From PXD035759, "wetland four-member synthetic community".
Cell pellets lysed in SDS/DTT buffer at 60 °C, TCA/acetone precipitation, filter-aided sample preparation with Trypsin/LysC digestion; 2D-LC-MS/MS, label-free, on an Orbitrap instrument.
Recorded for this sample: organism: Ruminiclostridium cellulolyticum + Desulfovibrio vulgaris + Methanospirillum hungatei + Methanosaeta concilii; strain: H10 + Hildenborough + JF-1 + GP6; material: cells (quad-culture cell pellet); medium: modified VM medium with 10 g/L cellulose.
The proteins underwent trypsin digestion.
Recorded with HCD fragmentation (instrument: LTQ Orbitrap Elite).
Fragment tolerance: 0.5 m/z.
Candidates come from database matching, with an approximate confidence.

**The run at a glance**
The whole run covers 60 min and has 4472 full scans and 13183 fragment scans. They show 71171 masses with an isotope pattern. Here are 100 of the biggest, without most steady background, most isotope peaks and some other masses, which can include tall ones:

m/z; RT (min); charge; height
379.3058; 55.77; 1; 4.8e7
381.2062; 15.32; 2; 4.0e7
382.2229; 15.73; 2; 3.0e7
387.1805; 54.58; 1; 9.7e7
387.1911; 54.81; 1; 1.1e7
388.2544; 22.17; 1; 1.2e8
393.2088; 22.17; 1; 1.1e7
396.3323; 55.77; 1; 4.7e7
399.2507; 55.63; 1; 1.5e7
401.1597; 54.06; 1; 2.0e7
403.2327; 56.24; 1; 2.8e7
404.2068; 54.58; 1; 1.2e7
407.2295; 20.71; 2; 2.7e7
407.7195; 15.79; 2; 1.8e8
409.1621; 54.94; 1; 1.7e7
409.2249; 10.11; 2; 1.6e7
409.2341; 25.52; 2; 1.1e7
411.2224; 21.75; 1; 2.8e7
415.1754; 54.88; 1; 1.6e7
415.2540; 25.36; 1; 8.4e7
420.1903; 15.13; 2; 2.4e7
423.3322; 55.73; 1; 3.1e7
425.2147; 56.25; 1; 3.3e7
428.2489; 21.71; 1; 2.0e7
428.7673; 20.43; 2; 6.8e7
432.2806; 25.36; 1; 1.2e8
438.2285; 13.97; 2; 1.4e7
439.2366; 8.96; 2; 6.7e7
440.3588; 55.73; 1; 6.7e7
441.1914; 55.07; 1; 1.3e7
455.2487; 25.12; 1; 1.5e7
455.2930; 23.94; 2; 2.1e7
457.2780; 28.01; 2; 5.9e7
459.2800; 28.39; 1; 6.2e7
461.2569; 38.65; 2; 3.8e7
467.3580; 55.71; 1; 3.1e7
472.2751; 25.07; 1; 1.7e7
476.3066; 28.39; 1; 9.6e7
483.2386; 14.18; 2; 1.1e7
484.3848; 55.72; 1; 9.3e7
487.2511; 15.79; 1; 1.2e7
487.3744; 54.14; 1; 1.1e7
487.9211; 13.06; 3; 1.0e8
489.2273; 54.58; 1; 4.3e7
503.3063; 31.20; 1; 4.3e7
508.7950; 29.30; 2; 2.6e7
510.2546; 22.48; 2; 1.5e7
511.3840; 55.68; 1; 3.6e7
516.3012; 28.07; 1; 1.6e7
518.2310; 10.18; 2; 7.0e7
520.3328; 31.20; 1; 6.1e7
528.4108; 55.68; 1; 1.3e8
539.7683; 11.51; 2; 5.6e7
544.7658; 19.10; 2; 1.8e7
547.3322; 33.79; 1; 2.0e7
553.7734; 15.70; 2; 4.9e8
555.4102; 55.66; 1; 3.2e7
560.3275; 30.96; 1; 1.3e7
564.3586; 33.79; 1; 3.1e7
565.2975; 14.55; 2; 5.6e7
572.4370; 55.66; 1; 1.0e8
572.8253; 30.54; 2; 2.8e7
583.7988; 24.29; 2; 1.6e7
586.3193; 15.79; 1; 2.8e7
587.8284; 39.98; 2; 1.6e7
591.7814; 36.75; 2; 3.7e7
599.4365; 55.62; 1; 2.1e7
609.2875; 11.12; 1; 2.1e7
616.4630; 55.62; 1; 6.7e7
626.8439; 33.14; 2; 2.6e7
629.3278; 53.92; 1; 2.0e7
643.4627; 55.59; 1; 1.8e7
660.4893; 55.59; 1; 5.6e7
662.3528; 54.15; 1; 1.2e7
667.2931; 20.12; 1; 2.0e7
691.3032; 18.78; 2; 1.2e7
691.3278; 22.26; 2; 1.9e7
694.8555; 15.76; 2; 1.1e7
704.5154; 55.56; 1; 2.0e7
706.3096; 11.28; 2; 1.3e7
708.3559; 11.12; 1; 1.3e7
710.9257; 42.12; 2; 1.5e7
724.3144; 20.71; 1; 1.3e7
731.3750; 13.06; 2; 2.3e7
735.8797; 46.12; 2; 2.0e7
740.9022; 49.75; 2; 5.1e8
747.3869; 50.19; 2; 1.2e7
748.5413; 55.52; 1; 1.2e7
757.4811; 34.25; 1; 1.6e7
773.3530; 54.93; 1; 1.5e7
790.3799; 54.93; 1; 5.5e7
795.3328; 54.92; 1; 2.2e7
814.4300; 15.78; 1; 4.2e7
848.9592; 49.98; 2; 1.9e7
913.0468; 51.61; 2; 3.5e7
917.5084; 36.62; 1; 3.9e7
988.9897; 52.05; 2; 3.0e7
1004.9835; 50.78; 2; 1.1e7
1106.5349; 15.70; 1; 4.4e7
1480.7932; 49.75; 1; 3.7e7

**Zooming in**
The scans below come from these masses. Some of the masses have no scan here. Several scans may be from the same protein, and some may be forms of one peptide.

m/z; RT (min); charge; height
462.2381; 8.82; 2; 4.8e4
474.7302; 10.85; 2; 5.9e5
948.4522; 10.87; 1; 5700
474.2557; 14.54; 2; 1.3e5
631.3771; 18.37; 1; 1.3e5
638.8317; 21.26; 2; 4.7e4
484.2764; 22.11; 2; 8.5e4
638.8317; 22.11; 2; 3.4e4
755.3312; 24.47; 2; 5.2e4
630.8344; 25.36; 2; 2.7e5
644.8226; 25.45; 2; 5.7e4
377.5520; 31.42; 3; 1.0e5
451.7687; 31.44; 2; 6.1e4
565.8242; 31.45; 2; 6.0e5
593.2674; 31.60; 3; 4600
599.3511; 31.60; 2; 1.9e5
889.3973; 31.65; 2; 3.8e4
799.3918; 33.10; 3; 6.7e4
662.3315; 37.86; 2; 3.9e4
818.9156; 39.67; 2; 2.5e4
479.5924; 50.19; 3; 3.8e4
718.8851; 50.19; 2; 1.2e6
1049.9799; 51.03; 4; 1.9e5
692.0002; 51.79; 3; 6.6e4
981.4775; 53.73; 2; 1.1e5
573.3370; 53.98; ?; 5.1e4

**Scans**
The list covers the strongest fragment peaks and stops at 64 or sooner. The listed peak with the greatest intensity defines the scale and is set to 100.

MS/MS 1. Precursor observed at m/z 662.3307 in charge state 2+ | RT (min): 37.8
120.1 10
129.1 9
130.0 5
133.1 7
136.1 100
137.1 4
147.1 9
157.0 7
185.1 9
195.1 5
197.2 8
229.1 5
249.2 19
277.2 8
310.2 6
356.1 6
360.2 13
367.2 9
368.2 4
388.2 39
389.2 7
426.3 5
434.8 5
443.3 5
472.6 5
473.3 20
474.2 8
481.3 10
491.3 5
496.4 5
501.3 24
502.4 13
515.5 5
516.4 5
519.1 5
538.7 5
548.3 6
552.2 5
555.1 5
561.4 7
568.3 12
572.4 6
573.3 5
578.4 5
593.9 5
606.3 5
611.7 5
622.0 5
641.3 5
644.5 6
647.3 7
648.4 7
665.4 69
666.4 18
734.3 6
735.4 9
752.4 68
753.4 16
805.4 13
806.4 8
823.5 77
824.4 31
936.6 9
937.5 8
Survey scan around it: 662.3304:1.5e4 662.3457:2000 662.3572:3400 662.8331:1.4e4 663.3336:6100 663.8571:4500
Marked peaks:
147.1,y1 +K
310.2,y2 +Y
367.2,y3 +G
481.3,y4 +N
568.3,y5 +S
665.4,y6 +P
752.4,y7 +S
823.5,y8 +A
936.6,y9 +I
388.2,b3 +[Gln->pyro-Glu]-QLY
501.3,b4 +I
572.4,b5 +A
129.1,y1-H2O
647.3,y6-H2O
734.3,y7-H2O
735.4,y7-NH3
805.4,y8-H2O
641.3,b6-H2O
197.2,a2
360.2,a3
473.3,a4
136.1,immonium Y
389.2,b3 iso1
666.4,y6 iso1
753.4,y7 iso1
824.4,y8 iso1
Sequence: [Gln->pyro-Glu]-QLYIASPSNGYK (confidence 99%)
Source protein: MurNAc-LAA domain-containing protein (Ccel_2221, B8I4Q9)

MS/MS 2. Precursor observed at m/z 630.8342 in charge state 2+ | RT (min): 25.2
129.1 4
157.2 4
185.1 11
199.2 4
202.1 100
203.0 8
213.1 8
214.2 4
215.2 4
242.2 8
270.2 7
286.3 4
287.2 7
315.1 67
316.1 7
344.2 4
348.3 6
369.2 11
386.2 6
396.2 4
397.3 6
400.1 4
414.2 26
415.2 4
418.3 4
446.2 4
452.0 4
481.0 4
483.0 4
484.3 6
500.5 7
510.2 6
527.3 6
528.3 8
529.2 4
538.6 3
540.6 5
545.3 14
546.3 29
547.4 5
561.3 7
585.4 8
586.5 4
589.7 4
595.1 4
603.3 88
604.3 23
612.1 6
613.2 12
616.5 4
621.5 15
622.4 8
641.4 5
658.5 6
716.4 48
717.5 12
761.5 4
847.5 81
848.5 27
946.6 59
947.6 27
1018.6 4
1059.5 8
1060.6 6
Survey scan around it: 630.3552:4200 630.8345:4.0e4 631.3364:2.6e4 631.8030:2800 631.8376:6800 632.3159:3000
Marked peaks:
348.3,y4
546.3,y6 +PT
603.3,y7 +G
716.4,y8 +L
847.5,y9 +M
946.6,y10 +V
1059.5,y11 +I
202.1,b2 +SN
315.1,b3 +I
414.2,b4 +V
545.3,b5 +M
658.5,b6 +L
129.1,y1-H2O
585.4,y7-H2O
185.1,b2-NH3
396.2,b4-H2O
397.3,b4-NH3
527.3,b5-H2O
641.4,b6-NH3
287.2,a3
415.2,b4 iso1
547.4,y6 iso1
586.5,y7-H2O iso1
604.3,y7 iso1
717.5,y8 iso1
848.5,y9 iso1
947.6,y10 iso1
1060.6,y11 iso1
Sequence: SNIVMLGPTGSGK (confidence 99%)
Source protein: ATP-dependent Clp protease ATP-binding subunit ClpX (clpX, B8I8F6)

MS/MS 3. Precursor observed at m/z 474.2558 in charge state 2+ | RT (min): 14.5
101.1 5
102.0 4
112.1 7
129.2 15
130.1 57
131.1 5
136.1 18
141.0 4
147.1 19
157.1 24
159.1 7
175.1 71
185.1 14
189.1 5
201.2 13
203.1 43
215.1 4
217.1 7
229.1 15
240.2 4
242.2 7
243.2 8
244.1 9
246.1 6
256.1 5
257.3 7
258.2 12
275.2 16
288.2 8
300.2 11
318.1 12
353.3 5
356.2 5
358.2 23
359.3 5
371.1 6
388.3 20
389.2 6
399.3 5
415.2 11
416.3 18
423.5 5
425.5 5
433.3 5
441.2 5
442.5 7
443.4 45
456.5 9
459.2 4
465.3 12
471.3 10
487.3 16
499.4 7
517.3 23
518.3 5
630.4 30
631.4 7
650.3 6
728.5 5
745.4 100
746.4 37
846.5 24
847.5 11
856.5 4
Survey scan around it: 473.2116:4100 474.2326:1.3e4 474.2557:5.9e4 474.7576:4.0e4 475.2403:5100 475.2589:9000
Marked peaks:
147.1,y1 +K
275.2,y2 +Q
388.3,y3 +L
517.3,y4 +E
630.4,y5 +I
745.4,y6 +D
846.5,y7 +T
203.1,b2 +TT
318.1,b3 +D
129.2,y1-H2O
130.1,y1-NH3
257.3,y2-H2O
258.2,y2-NH3
371.1,y3-NH3
728.5,y6-NH3
185.1,b2-H2O
300.2,b3-H2O
175.1,a2
465.3,prec-H2O 2+
389.2,y3 iso1
518.3,y4 iso1
631.4,y5 iso1
746.4,y6 iso1
847.5,y7 iso1
Sequence: TTDIELQK (confidence 99%)
Source protein: ATP-dependent Clp protease ATP-binding subunit ClpX (clpX, B8I8F6)

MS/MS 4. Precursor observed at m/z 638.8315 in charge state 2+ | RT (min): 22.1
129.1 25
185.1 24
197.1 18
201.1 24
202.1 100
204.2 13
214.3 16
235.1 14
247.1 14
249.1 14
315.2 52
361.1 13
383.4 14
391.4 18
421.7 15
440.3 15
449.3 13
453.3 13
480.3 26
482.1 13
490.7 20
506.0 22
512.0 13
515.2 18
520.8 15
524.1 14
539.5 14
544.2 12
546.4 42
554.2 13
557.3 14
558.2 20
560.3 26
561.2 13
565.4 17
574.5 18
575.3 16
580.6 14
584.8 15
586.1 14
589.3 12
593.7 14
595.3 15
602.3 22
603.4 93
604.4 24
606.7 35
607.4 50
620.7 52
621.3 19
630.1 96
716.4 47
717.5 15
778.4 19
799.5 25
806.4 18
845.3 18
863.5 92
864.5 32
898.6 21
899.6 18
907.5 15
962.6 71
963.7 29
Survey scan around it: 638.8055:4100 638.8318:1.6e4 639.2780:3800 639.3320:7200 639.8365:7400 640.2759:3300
Compared with scan 2, the neutral mass is about 15.99 Da heavier. Shared peaks include scan 2's b2, b3, y6, y7 and y8. Shifted by that mass: that scan's y9 to 863.5, y10 to 962.6.
Marked peaks:
204.2,y2 +GK
449.3,y5 +TGS
546.4,y6 +P
603.4,y7 +G
716.4,y8 +L
863.5,y9 +M[Oxidation]
962.6,y10 +V
202.1,b2 +SN
315.2,b3 +I
185.1,b2-NH3
630.1,prec-H2O 2+
604.4,y7 iso1
717.5,y8 iso1
864.5,y9 iso1
963.7,y10 iso1
Sequence: SNIVM[Oxidation]LGPTGSGK (confidence 99%)
Source protein: ATP-dependent Clp protease ATP-binding subunit ClpX (clpX, B8I8F6)

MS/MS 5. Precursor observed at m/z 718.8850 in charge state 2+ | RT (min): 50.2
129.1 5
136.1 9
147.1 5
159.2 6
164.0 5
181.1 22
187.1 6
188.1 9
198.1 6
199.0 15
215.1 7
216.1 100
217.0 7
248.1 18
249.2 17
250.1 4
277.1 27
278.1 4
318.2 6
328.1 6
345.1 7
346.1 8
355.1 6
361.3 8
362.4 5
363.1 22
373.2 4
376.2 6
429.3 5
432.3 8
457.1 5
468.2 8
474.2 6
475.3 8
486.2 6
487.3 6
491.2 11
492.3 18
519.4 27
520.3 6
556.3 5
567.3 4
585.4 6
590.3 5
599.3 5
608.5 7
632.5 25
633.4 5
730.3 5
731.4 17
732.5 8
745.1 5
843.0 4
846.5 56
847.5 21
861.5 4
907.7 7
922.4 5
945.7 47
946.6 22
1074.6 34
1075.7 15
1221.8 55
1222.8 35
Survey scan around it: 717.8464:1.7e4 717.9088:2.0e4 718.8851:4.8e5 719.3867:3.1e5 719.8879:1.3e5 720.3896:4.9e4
Marked peaks:
147.1,y1 +K
248.1,y2 +T
361.3,y3 +I
432.3,y4 +A
519.4,y5 +S
632.5,y6 +I
731.4,y7 +V
846.5,y8 +D
945.7,y9 +V
1074.6,y10 +E
1221.8,y11 +F
216.1,b2 +SQ
363.1,b3 +F
492.3,b4 +E
129.1,y1-H2O
198.1,b2-H2O
199.0,b2-NH3
345.1,b3-H2O
346.1,b3-NH3
474.2,b4-H2O
475.3,b4-NH3
188.1,a2
520.3,y5 iso1
633.4,y6 iso1
732.5,y7 iso1
847.5,y8 iso1
946.6,y9 iso1
1075.7,y10 iso1
1222.8,y11 iso1
Sequence: SQFEVDVISAITK (confidence 99%)
Source protein: Late competence development protein ComFB (Ccel_0664, B8I7C0)

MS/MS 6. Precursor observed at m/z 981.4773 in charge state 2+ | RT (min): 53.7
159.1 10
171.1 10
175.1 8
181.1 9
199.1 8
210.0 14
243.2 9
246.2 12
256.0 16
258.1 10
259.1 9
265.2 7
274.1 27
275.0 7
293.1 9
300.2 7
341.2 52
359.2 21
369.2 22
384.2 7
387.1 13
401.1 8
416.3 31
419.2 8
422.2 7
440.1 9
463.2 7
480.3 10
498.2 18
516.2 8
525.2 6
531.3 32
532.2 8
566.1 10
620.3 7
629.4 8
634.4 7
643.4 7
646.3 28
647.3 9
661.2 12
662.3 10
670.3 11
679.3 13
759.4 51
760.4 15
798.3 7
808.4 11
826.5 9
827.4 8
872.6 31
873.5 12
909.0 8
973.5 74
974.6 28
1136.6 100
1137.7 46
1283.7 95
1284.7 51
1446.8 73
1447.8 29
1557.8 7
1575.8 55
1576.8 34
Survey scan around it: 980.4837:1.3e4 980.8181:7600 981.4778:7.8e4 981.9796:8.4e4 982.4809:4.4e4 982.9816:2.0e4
Marked peaks:
175.1,y1 +R
246.2,y2 +A
416.3,y4 +AV
531.3,y5 +D
646.3,y6 +D
759.4,y7 +I
872.6,y8 +L
973.5,y9 +T
1136.6,y10 +Y
1283.7,y11 +F
1446.8,y12 +Y
1575.8,y13 +E
274.1,b3 +ESG
387.1,b4 +I
516.2,b5 +E
679.3,b6 +Y
826.5,b7 +F
629.4,y6-NH3
1557.8,y13-H2O
199.1,b2-H2O
256.0,b3-H2O
369.2,b4-H2O
498.2,b5-H2O
661.2,b6-H2O
808.4,b7-H2O
359.2,a4
798.3,a7
532.2,y5 iso1
647.3,y6 iso1
760.4,y7 iso1
974.6,y9 iso1
1137.7,y10 iso1
1284.7,y11 iso1
1447.8,y12 iso1
1576.8,y13 iso1
Sequence: ESGIEYFYTLIDDAVAR (confidence 99%)
Source protein: Isocitrate dehydrogenase [NADP] (Ccel_2576, B8I6R2)

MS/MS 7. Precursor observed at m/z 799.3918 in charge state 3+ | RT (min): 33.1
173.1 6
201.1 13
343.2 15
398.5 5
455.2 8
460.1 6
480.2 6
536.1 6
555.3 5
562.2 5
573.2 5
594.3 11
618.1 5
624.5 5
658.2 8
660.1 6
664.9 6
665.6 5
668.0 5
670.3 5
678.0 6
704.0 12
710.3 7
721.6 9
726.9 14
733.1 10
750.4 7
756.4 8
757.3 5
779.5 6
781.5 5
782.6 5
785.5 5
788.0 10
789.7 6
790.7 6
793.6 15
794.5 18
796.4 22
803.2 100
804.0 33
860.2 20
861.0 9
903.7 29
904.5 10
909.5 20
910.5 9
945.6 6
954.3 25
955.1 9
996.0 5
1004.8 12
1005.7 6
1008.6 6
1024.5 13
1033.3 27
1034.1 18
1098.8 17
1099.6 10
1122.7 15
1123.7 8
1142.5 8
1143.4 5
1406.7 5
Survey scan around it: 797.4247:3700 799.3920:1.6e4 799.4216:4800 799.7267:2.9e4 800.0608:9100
Marked peaks:
343.2,y3 +PAR
480.2,y4 +H
594.3,y5 +N
796.4,y7 +SD
909.5,y8 +L
455.2,y8 2+
1008.6,y9 +V
1122.7,y10 +N
1406.7,y13 +GNI
704.0,y13 2+
803.2,y15 2+ +PT
860.2,y16 2+ +N
903.7,y17 2+ +S
954.3,y18 2+ +T
1004.8,y19 2+ +T
1033.3,y20 2+ +G
1098.8,y21 2+ +M
1142.5,y22 2+ +S
201.1,b2 +LS
173.1,a2
793.6,prec-H2O 3+
910.5,y8 iso1
1123.7,y10 iso1
Sequence: LSMGTTSNPTGNINVLSDNHPAR (confidence 99%)
Source protein: MurNAc-LAA domain-containing protein (Ccel_2221, B8I4Q9)

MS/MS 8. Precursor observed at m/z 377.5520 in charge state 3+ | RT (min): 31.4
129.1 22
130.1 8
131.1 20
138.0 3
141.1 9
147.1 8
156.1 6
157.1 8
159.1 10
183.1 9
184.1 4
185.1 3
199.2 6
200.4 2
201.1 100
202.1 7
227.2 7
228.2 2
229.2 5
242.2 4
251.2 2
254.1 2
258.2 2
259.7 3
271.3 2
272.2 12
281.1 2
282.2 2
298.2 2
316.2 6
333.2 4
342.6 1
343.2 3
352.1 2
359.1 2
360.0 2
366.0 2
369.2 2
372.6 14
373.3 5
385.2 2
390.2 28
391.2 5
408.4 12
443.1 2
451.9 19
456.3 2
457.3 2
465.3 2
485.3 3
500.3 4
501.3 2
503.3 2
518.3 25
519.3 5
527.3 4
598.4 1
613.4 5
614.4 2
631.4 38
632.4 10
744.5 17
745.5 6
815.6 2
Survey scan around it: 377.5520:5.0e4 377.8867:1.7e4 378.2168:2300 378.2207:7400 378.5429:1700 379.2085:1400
Marked peaks:
147.1,y1 +K
333.2,y3 +GE
390.2,y4 +G
518.3,y5 +K
259.7,y5 2+
631.4,y6 +L
744.5,y7 +I
372.6,y7 2+
815.6,y8 +A
408.4,y8 2+
451.9,y9 2+ +S
229.2,b2 +DL
500.3,b5 +SAI
613.4,b6 +L
129.1,y1-H2O
201.1,a2
391.2,y4 iso1
501.3,b5 iso1
519.3,y5 iso1
614.4,b6 iso1
632.4,y6 iso1
745.5,y7 iso1
Sequence: DLSAILKGGEK (confidence 99%)
Source protein: Platelet-activating factor acetylhydrolase plasma/intracellular isoform II (Ccel_2227, B8I4R5)

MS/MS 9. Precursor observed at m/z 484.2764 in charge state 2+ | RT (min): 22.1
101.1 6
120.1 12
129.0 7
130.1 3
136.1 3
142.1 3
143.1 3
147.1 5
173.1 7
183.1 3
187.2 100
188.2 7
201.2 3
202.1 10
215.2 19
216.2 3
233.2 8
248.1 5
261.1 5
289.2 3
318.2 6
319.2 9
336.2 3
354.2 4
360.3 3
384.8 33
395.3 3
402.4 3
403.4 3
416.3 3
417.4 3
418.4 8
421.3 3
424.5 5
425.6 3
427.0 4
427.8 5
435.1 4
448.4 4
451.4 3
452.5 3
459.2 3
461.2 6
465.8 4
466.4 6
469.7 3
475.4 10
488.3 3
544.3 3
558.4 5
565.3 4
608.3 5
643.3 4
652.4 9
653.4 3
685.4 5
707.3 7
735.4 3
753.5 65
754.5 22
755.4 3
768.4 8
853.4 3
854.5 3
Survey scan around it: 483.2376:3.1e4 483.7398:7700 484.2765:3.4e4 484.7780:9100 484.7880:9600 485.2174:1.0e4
Marked peaks:
147.1,y1 +K
248.1,y2 +T
319.2,y3 +A
565.3,y5 +FV
652.4,y6 +S
753.5,y7 +T
215.2,b2 +TI
403.4,b4 +TS
735.4,y7-H2O
187.2,a2
475.4,prec-H2O 2+
120.1,immonium F
653.4,y6 iso1
754.5,y7 iso1
Sequence: TITSFVATK (confidence 99%)
Source protein: Type I restriction enzyme endonuclease subunit (Ccel_2726, B8I7G6)

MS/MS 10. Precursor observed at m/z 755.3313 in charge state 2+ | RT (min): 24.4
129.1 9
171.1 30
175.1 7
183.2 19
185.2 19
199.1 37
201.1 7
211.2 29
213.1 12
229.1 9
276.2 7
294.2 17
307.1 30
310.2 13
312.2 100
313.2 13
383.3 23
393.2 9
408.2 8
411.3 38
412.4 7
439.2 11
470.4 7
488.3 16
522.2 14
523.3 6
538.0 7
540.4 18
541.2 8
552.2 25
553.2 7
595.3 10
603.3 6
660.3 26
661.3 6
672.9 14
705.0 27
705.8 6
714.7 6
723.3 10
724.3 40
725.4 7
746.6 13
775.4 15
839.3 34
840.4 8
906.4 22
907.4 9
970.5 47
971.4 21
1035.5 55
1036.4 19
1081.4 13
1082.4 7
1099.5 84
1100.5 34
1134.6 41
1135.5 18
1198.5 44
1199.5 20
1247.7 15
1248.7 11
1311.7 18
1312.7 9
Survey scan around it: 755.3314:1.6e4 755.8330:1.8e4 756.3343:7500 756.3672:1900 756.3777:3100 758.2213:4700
Marked peaks:
175.1,y1 +R
276.2,y2 +T
552.2,y4 +EM[Oxidation]
724.3,y6 +GD
839.3,y7 +D
970.5,y8 +M
1099.5,y9 +E
1198.5,y10 +V
1311.7,y11 +L
705.0,y12 2+ +P
199.1,b2 +TP
312.2,b3 +L
411.3,b4 +V
540.4,b5 +E
1081.4,y9-H2O
294.2,b3-H2O
171.1,a2
383.3,a4
746.6,prec-H2O 2+
412.4,b4 iso1
541.2,b5 iso1
553.2,y4 iso1
725.4,y6 iso1
840.4,y7 iso1
971.4,y8 iso1
1100.5,y9 iso1
1199.5,y10 iso1
1312.7,y11 iso1
Sequence: TPLVEMDGDEM[Oxidation]TR (confidence 99%)
Source protein: Isocitrate dehydrogenase [NADP] (Ccel_2576, B8I6R2)

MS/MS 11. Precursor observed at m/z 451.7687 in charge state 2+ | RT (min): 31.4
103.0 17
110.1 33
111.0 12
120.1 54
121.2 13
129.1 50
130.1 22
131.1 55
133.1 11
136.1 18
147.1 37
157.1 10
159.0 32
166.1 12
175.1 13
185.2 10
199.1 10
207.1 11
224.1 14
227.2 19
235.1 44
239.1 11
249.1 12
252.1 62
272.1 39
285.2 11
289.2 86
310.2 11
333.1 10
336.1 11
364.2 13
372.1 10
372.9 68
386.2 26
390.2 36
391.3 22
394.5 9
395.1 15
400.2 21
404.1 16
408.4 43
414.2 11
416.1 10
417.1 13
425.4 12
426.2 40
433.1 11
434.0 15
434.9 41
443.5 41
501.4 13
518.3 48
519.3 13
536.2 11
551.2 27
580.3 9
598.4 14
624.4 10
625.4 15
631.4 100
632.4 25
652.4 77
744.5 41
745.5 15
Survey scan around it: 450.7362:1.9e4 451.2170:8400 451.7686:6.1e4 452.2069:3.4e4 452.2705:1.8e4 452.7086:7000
Against scan 8, this peptide measures about 228.11 Da lighter. The two peak together, so the shorter may have broken off the longer in the ion source. The peaks in common include that scan's y1, y3, y4, y5, y6, y7, y7 2+ and y8 2+. Shifted by that mass: that scan's b5 to 272.1 (b3 here).
Marked peaks:
147.1,y1 +K
333.1,y3 +GE
390.2,y4 +G
518.3,y5 +K
631.4,y6 +L
744.5,y7 +I
372.9,y7 2+
408.4,y8 2+ +A
159.0,b2 +SA
272.1,b3 +I
129.1,y1-H2O
131.1,a2
519.3,y5 iso1
632.4,y6 iso1
745.5,y7 iso1
Sequence: SAILKGGEK (confidence 99%)
Source protein: Platelet-activating factor acetylhydrolase plasma/intracellular isoform II (Ccel_2227, B8I4R5)

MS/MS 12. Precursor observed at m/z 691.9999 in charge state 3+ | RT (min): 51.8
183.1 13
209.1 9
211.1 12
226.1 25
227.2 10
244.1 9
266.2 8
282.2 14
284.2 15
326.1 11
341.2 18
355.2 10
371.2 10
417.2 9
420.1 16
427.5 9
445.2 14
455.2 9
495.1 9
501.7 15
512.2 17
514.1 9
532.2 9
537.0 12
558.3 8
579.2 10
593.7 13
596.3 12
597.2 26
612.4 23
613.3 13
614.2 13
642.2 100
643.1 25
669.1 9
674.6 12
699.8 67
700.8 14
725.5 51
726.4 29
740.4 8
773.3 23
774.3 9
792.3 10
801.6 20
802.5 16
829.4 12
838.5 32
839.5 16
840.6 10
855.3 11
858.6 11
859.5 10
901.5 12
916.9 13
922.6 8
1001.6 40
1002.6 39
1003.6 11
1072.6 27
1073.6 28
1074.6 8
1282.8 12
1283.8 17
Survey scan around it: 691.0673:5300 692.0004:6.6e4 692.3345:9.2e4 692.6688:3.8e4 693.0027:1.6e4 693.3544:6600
Marked peaks:
284.2,y2 +HK
355.2,y3 +A
612.4,y5 +EQ
725.5,y6 +I
838.5,y7 +I
1001.6,y8 +Y
1072.6,y9 +A
537.0,y9 2+
1282.8,y11 +PL
642.2,y11 2+
699.8,y12 2+ +D
801.6,y14 2+ +GF
858.6,y15 2+ +N
244.1,b2 +EN
792.3,b7
1073.6,b10 +PLA
266.2,y2-H2O
226.1,b2-H2O
341.2,b3-H2O
455.2,b4-H2O
512.2,b5-H2O
726.4,y6 iso1
839.5,y7 iso1
1074.6,b10 iso1
Sequence: ENDNGFDPLAYIIEQAHK (confidence 99%)
Source protein: MurNAc-LAA domain-containing protein (Ccel_2221, B8I4Q9)

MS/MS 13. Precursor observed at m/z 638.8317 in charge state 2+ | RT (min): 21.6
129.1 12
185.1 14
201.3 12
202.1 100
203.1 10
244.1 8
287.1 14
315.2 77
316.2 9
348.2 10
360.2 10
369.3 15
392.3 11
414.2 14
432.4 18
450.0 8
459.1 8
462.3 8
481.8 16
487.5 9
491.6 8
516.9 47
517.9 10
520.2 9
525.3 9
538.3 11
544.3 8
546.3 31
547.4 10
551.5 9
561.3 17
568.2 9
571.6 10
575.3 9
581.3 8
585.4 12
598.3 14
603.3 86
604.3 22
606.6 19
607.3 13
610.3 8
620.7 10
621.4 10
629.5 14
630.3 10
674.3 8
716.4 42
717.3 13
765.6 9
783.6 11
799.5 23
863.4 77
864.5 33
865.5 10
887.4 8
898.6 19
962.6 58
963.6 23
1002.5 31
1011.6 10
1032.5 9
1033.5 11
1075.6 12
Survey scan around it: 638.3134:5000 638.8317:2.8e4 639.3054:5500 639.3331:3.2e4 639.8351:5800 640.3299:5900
Same precursor as scan 4 and at about the same time. Shared peaks include scan 4's b2, b3, y6, y7, y8, y9 and y10.
Marked peaks:
348.2,y4
546.3,y6 +PT
603.3,y7 +G
716.4,y8 +L
863.4,y9 +M[Oxidation]
962.6,y10 +V
481.8,y10 2+
1075.6,y11 +I
538.3,y11 2+
202.1,b2 +SN
315.2,b3 +I
414.2,b4 +V
561.3,b5 +M[Oxidation]
674.3,b6 +L
129.1,y1-H2O
185.1,b2-NH3
544.3,b5-NH3
547.4,y6 iso1
604.3,y7 iso1
717.3,y8 iso1
864.5,y9 iso1
963.6,y10 iso1
Sequence: SNIVM[Oxidation]LGPTGSGK (confidence 99%)
Source protein: ATP-dependent Clp protease ATP-binding subunit ClpX (clpX, B8I8F6)

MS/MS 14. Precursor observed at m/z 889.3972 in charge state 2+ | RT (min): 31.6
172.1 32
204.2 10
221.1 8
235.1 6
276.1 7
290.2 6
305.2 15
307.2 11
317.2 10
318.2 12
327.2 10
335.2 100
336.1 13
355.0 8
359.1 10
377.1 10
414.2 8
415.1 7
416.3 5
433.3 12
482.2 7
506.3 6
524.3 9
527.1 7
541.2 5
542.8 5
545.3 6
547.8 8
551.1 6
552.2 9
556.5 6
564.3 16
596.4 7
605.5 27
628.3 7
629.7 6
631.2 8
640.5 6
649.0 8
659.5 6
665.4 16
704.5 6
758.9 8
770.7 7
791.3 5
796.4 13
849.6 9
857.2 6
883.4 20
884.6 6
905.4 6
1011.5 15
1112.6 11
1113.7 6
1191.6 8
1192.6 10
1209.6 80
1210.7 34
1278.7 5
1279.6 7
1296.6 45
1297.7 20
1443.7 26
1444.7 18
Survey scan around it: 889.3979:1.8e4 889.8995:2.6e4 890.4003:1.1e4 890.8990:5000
Marked peaks:
204.2,y2 +GK
305.2,y3 +T
433.3,y4 +Q
564.3,y5 +M
665.4,y6 +T
796.4,y7 +M
883.4,y8 +S
1011.5,y9 +Q
506.3,y9 2+
1112.6,y10 +T
1209.6,y11 +P
605.5,y11 2+
1296.6,y12 +S
649.0,y12 2+
1443.7,y13 +F
172.1,b2 +NG
335.2,b3 +Y
482.2,b4 +F
547.8,y10-H2O 2+
1191.6,y11-H2O
1192.6,y11-NH3
596.4,y11-H2O 2+
1278.7,y12-H2O
1279.6,y12-NH3
317.2,b3-H2O
318.2,b3-NH3
552.2,b5-NH3
307.2,a3
884.6,y8 iso1
1113.7,y10 iso1
1210.7,y11 iso1
1297.7,y12 iso1
1444.7,y13 iso1
Sequence: NGYFSPTQSMTMQTGK (confidence 99%)
Source protein: MurNAc-LAA domain-containing protein (Ccel_2221, B8I4Q9)

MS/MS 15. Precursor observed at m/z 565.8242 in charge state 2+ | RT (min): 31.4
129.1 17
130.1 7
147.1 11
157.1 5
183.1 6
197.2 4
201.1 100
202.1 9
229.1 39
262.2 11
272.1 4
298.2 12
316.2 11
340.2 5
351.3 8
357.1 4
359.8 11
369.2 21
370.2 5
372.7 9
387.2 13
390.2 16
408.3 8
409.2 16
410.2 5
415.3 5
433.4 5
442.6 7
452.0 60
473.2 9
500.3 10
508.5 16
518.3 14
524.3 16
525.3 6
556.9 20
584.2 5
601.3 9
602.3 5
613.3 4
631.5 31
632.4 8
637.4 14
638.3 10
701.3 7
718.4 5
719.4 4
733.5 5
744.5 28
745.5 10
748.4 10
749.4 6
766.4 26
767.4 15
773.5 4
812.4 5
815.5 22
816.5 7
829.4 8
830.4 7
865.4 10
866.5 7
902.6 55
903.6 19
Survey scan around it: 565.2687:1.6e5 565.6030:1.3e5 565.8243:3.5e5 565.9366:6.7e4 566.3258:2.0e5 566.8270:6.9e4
The same neutral mass as scan 8, in a different charge state and at about the same time. Recurring here: that scan's y4, y5, y6, y7, y7 2+, y8, y8 2+ and y9 2+.
Marked peaks:
147.1,y1 +K
390.2,y4 +GGE
518.3,y5 +K
631.5,y6 +L
744.5,y7 +I
372.7,y7 2+
815.5,y8 +A
408.3,y8 2+
902.6,y9 +S
452.0,y9 2+
508.5,y10 2+ +L
229.1,b2 +DL
316.2,b3 +S
387.2,b4 +A
500.3,b5 +I
129.1,y1-H2O
298.2,b3-H2O
369.2,b4-H2O
201.1,a2
556.9,prec-H2O 2+
632.4,y6 iso1
745.5,y7 iso1
816.5,y8 iso1
903.6,y9 iso1
Sequence: DLSAILKGGEK (confidence 99%)
Source protein: Platelet-activating factor acetylhydrolase plasma/intracellular isoform II (Ccel_2227, B8I4R5)

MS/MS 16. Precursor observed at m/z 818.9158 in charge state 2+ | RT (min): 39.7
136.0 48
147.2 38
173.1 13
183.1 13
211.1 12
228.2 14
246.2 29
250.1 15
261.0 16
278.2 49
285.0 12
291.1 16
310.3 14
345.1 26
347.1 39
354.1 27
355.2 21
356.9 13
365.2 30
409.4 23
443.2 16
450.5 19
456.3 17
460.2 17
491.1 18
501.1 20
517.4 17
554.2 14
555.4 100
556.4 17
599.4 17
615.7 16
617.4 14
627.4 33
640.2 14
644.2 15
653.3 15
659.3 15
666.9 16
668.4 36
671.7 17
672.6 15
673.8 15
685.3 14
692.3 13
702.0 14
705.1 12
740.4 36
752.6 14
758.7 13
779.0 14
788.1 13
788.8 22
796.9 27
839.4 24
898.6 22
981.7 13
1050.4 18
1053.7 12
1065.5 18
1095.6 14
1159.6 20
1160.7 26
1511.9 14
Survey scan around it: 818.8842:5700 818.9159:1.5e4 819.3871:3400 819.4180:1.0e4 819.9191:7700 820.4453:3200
Marked peaks:
147.2,y1 +K
246.2,y2 +V
345.1,y3 +V
555.4,y5 +PL
668.4,y6 +I
898.6,y8 +DD
1159.6,y10 +NM[Oxidation]
278.2,b2 +YN
365.2,b3 +S
228.2,y2-H2O
261.0,b2-NH3
347.1,b3-H2O
460.2,b4-H2O
1065.5,b9-NH3
250.1,a2
556.4,y5 iso1
Sequence: YNSLNM[Oxidation]DDIPLVVK (confidence 99%)
Source protein: Amino acid transporter-like protein (Ccel_0699, B8I7S1)

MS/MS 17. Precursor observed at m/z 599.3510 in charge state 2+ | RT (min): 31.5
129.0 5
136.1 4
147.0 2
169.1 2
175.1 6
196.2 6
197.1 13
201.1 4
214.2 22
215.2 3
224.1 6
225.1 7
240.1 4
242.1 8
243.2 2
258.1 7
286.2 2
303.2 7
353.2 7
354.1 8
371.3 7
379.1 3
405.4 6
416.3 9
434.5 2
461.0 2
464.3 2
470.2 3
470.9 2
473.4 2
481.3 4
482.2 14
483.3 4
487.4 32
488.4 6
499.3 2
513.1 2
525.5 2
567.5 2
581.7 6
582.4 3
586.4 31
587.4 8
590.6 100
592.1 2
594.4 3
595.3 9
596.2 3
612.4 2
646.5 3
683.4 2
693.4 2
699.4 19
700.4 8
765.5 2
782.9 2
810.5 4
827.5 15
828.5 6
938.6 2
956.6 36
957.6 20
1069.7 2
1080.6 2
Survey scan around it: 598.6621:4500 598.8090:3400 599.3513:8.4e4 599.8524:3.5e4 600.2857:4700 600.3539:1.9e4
Marked peaks:
175.1,y1 +R
303.2,y2 +Q
416.3,y3 +L
487.4,y4 +A
586.4,y5 +V
699.4,y6 +L
827.5,y7 +Q
956.6,y8 +E
1069.7,y9 +I
242.1,b2 +QI
371.3,b3 +E
499.3,b4 +Q
612.4,b5 +L
286.2,y2-NH3
810.5,y7-NH3
938.6,y8-H2O
224.1,b2-H2O
225.1,b2-NH3
353.2,b3-H2O
354.1,b3-NH3
481.3,b4-H2O
482.2,b4-NH3
594.4,b5-H2O
595.3,b5-NH3
693.4,b6-H2O
765.5,b7-NH3
214.2,a2
683.4,a6
590.6,prec-H2O 2+
483.3,b4-NH3 iso1
488.4,y4 iso1
587.4,y5 iso1
596.2,b5-NH3 iso1
700.4,y6 iso1
828.5,y7 iso1
957.6,y8 iso1
Sequence: QIEQLVALQR (confidence 99%)
Source protein: Uncharacterized protein (DVU_1455, Q72C29, Nitratidesulfovibrio vulgaris)

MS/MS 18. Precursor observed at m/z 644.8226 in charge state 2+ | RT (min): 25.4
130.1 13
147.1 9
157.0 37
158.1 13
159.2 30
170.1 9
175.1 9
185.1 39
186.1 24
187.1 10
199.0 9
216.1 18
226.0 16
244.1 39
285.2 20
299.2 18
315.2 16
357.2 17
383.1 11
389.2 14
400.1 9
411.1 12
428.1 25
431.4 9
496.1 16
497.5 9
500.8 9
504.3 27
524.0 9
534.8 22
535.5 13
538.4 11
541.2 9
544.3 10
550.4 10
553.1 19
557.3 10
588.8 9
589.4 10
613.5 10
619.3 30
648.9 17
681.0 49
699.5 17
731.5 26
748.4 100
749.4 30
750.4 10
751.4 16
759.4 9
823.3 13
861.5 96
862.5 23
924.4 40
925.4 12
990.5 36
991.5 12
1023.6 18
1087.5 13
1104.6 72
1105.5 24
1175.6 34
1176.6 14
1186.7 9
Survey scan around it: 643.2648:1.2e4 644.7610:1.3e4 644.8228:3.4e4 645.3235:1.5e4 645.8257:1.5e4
Marked peaks:
175.1,y1 +R
389.2,y3 +TL
504.3,y4 +D
619.3,y5 +D
748.4,y6 +E
861.5,y7 +I
431.4,y7 2+
990.5,y8 +E
1104.6,y9 +N
1175.6,y10 +A
185.1,b2 +IA
299.2,b3 +N
428.1,b4 +E
541.2,b5 +I
1087.5,y9-NH3
411.1,b4-NH3
400.1,a4
157.0,a2 or y1-H2O
749.4,y6 iso1
862.5,y7 iso1
991.5,y8 iso1
1105.5,y9 iso1
1176.6,y10 iso1
Sequence: IANEIEDDTLR (confidence 99%)
Source protein: Uncharacterized protein (DVU_1455, Q72C29, Nitratidesulfovibrio vulgaris)

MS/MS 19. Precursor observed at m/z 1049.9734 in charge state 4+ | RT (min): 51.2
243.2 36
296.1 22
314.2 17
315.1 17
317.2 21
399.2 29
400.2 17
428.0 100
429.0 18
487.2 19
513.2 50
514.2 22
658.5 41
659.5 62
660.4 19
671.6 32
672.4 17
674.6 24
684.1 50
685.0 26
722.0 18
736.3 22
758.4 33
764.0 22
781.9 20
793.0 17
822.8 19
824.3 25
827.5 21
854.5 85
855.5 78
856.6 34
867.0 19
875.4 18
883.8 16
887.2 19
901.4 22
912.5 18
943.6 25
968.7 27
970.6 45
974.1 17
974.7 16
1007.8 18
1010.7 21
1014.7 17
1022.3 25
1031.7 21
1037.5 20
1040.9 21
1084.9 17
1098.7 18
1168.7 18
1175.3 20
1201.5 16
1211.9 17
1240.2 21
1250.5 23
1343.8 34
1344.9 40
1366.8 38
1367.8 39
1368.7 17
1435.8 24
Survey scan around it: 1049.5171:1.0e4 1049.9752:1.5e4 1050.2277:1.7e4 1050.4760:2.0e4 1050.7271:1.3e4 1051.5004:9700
Marked peaks: no assignments
Sequence: no peptide assigned

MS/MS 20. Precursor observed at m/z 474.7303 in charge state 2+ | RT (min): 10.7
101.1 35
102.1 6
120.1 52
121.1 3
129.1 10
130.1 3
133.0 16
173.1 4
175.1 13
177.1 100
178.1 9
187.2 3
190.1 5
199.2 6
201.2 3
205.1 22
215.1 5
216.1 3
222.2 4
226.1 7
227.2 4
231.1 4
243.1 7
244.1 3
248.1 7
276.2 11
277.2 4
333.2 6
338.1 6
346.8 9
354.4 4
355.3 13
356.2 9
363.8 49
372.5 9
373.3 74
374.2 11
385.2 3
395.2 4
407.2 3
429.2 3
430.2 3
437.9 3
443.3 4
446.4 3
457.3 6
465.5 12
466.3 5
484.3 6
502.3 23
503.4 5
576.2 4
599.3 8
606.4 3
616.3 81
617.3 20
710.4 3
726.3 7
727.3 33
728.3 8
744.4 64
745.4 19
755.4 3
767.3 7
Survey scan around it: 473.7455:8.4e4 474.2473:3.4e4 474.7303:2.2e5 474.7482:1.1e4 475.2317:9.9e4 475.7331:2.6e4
Marked peaks:
175.1,y1 +R
276.2,y2 +T
373.3,y3 +P
502.3,y4 +E
616.3,y5 +N
744.4,y6 +Q
205.1,b2 +GF
333.2,b3 +Q
576.2,b5 +NE
355.3,y3-H2O
484.3,y4-H2O
599.3,y5-NH3
726.3,y6-H2O
727.3,y6-NH3
363.8,y6-H2O 2+
187.2,b2-H2O
429.2,b4-H2O
430.2,b4-NH3
177.1,a2
465.5,prec-H2O 2+
120.1,immonium F
374.2,y3 iso1
503.4,y4 iso1
617.3,y5 iso1
728.3,y6-NH3 iso1
745.4,y6 iso1
Sequence: GFQNEPTR (confidence 99%)
Source protein: Uncharacterized protein (Ccel_0369, B8I5T7)

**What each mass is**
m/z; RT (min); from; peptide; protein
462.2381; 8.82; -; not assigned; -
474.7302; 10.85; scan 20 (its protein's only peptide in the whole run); GFQNEPTR; Uncharacterized protein (B8I5T7) (rests on one peptide)
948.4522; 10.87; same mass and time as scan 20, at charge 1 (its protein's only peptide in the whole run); GFQNEPTR; Uncharacterized protein (B8I5T7) (rests on one peptide)
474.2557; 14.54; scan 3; TTDIELQK; clpX
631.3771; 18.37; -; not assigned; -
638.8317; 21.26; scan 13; SNIVM[Oxidation]LGPTGSGK; clpX
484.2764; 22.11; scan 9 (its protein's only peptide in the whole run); TITSFVATK; Type I restriction enzyme endonuclease subunit (B8I7G6) (rests on one peptide)
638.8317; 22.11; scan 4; SNIVM[Oxidation]LGPTGSGK; clpX
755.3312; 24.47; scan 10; TPLVEMDGDEM[Oxidation]TR; Isocitrate dehydrogenase [NADP] (B8I6R2)
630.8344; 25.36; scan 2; SNIVMLGPTGSGK; clpX
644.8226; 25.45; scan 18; IANEIEDDTLR; Uncharacterized protein (Q72C29)
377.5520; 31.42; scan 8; DLSAILKGGEK; Platelet-activating factor acetylhydrolase plasma/intracellular isoform II (B8I4R5)
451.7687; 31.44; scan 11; SAILKGGEK; Platelet-activating factor acetylhydrolase plasma/intracellular isoform II (B8I4R5)
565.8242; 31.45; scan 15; DLSAILKGGEK; Platelet-activating factor acetylhydrolase plasma/intracellular isoform II (B8I4R5)
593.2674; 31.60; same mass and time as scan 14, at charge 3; NGYFSPTQSMTMQTGK; MurNAc-LAA domain-containing protein (B8I4Q9)
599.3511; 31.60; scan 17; QIEQLVALQR; Uncharacterized protein (Q72C29)
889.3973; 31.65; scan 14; NGYFSPTQSMTMQTGK; MurNAc-LAA domain-containing protein (B8I4Q9)
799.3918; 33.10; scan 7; LSMGTTSNPTGNINVLSDNHPAR; MurNAc-LAA domain-containing protein (B8I4Q9)
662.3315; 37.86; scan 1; [Gln->pyro-Glu]-QLYIASPSNGYK; MurNAc-LAA domain-containing protein (B8I4Q9)
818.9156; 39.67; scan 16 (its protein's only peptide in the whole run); YNSLNM[Oxidation]DDIPLVVK; Amino acid transporter-like protein (B8I7S1) (rests on one peptide)
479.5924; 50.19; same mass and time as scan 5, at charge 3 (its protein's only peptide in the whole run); SQFEVDVISAITK; Late competence development protein ComFB (B8I7C0) (rests on one peptide)
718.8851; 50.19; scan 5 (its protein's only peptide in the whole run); SQFEVDVISAITK; Late competence development protein ComFB (B8I7C0) (rests on one peptide)
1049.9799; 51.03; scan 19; not assigned; -
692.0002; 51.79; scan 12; ENDNGFDPLAYIIEQAHK; MurNAc-LAA domain-containing protein (B8I4Q9)
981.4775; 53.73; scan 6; ESGIEYFYTLIDDAVAR; Isocitrate dehydrogenase [NADP] (B8I6R2)
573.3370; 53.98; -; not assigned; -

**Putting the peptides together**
- Scans 1, 7, 12 and 14: 4 peptides of MurNAc-LAA domain-containing protein (Ccel_2221, B8I4Q9). These scans cover residues 120-137, 151-173, 435-446 and 525-540 of its 997 residues.
- Scans 2, 3, 4 and 13: 2 peptides of ATP-dependent Clp protease ATP-binding subunit ClpX (clpX, B8I8F6). These scans cover residues 102-122 of its 431 residues.
- Scans 6 and 10: 2 peptides of Isocitrate dehydrogenase [NADP] (Ccel_2576, B8I6R2). These scans cover residues 8-20 and 239-255 of its 402 residues.
- Scans 8, 11 and 15: 2 peptides of Platelet-activating factor acetylhydrolase plasma/intracellular isoform II (Ccel_2227, B8I4R5). These scans cover residues 164-174 of its 488 residues.
- Scans 17 and 18: 2 peptides of Uncharacterized protein (DVU_1455, Q72C29, Nitratidesulfovibrio vulgaris). These scans cover residues 7-16 and 66-76 of its 247 residues.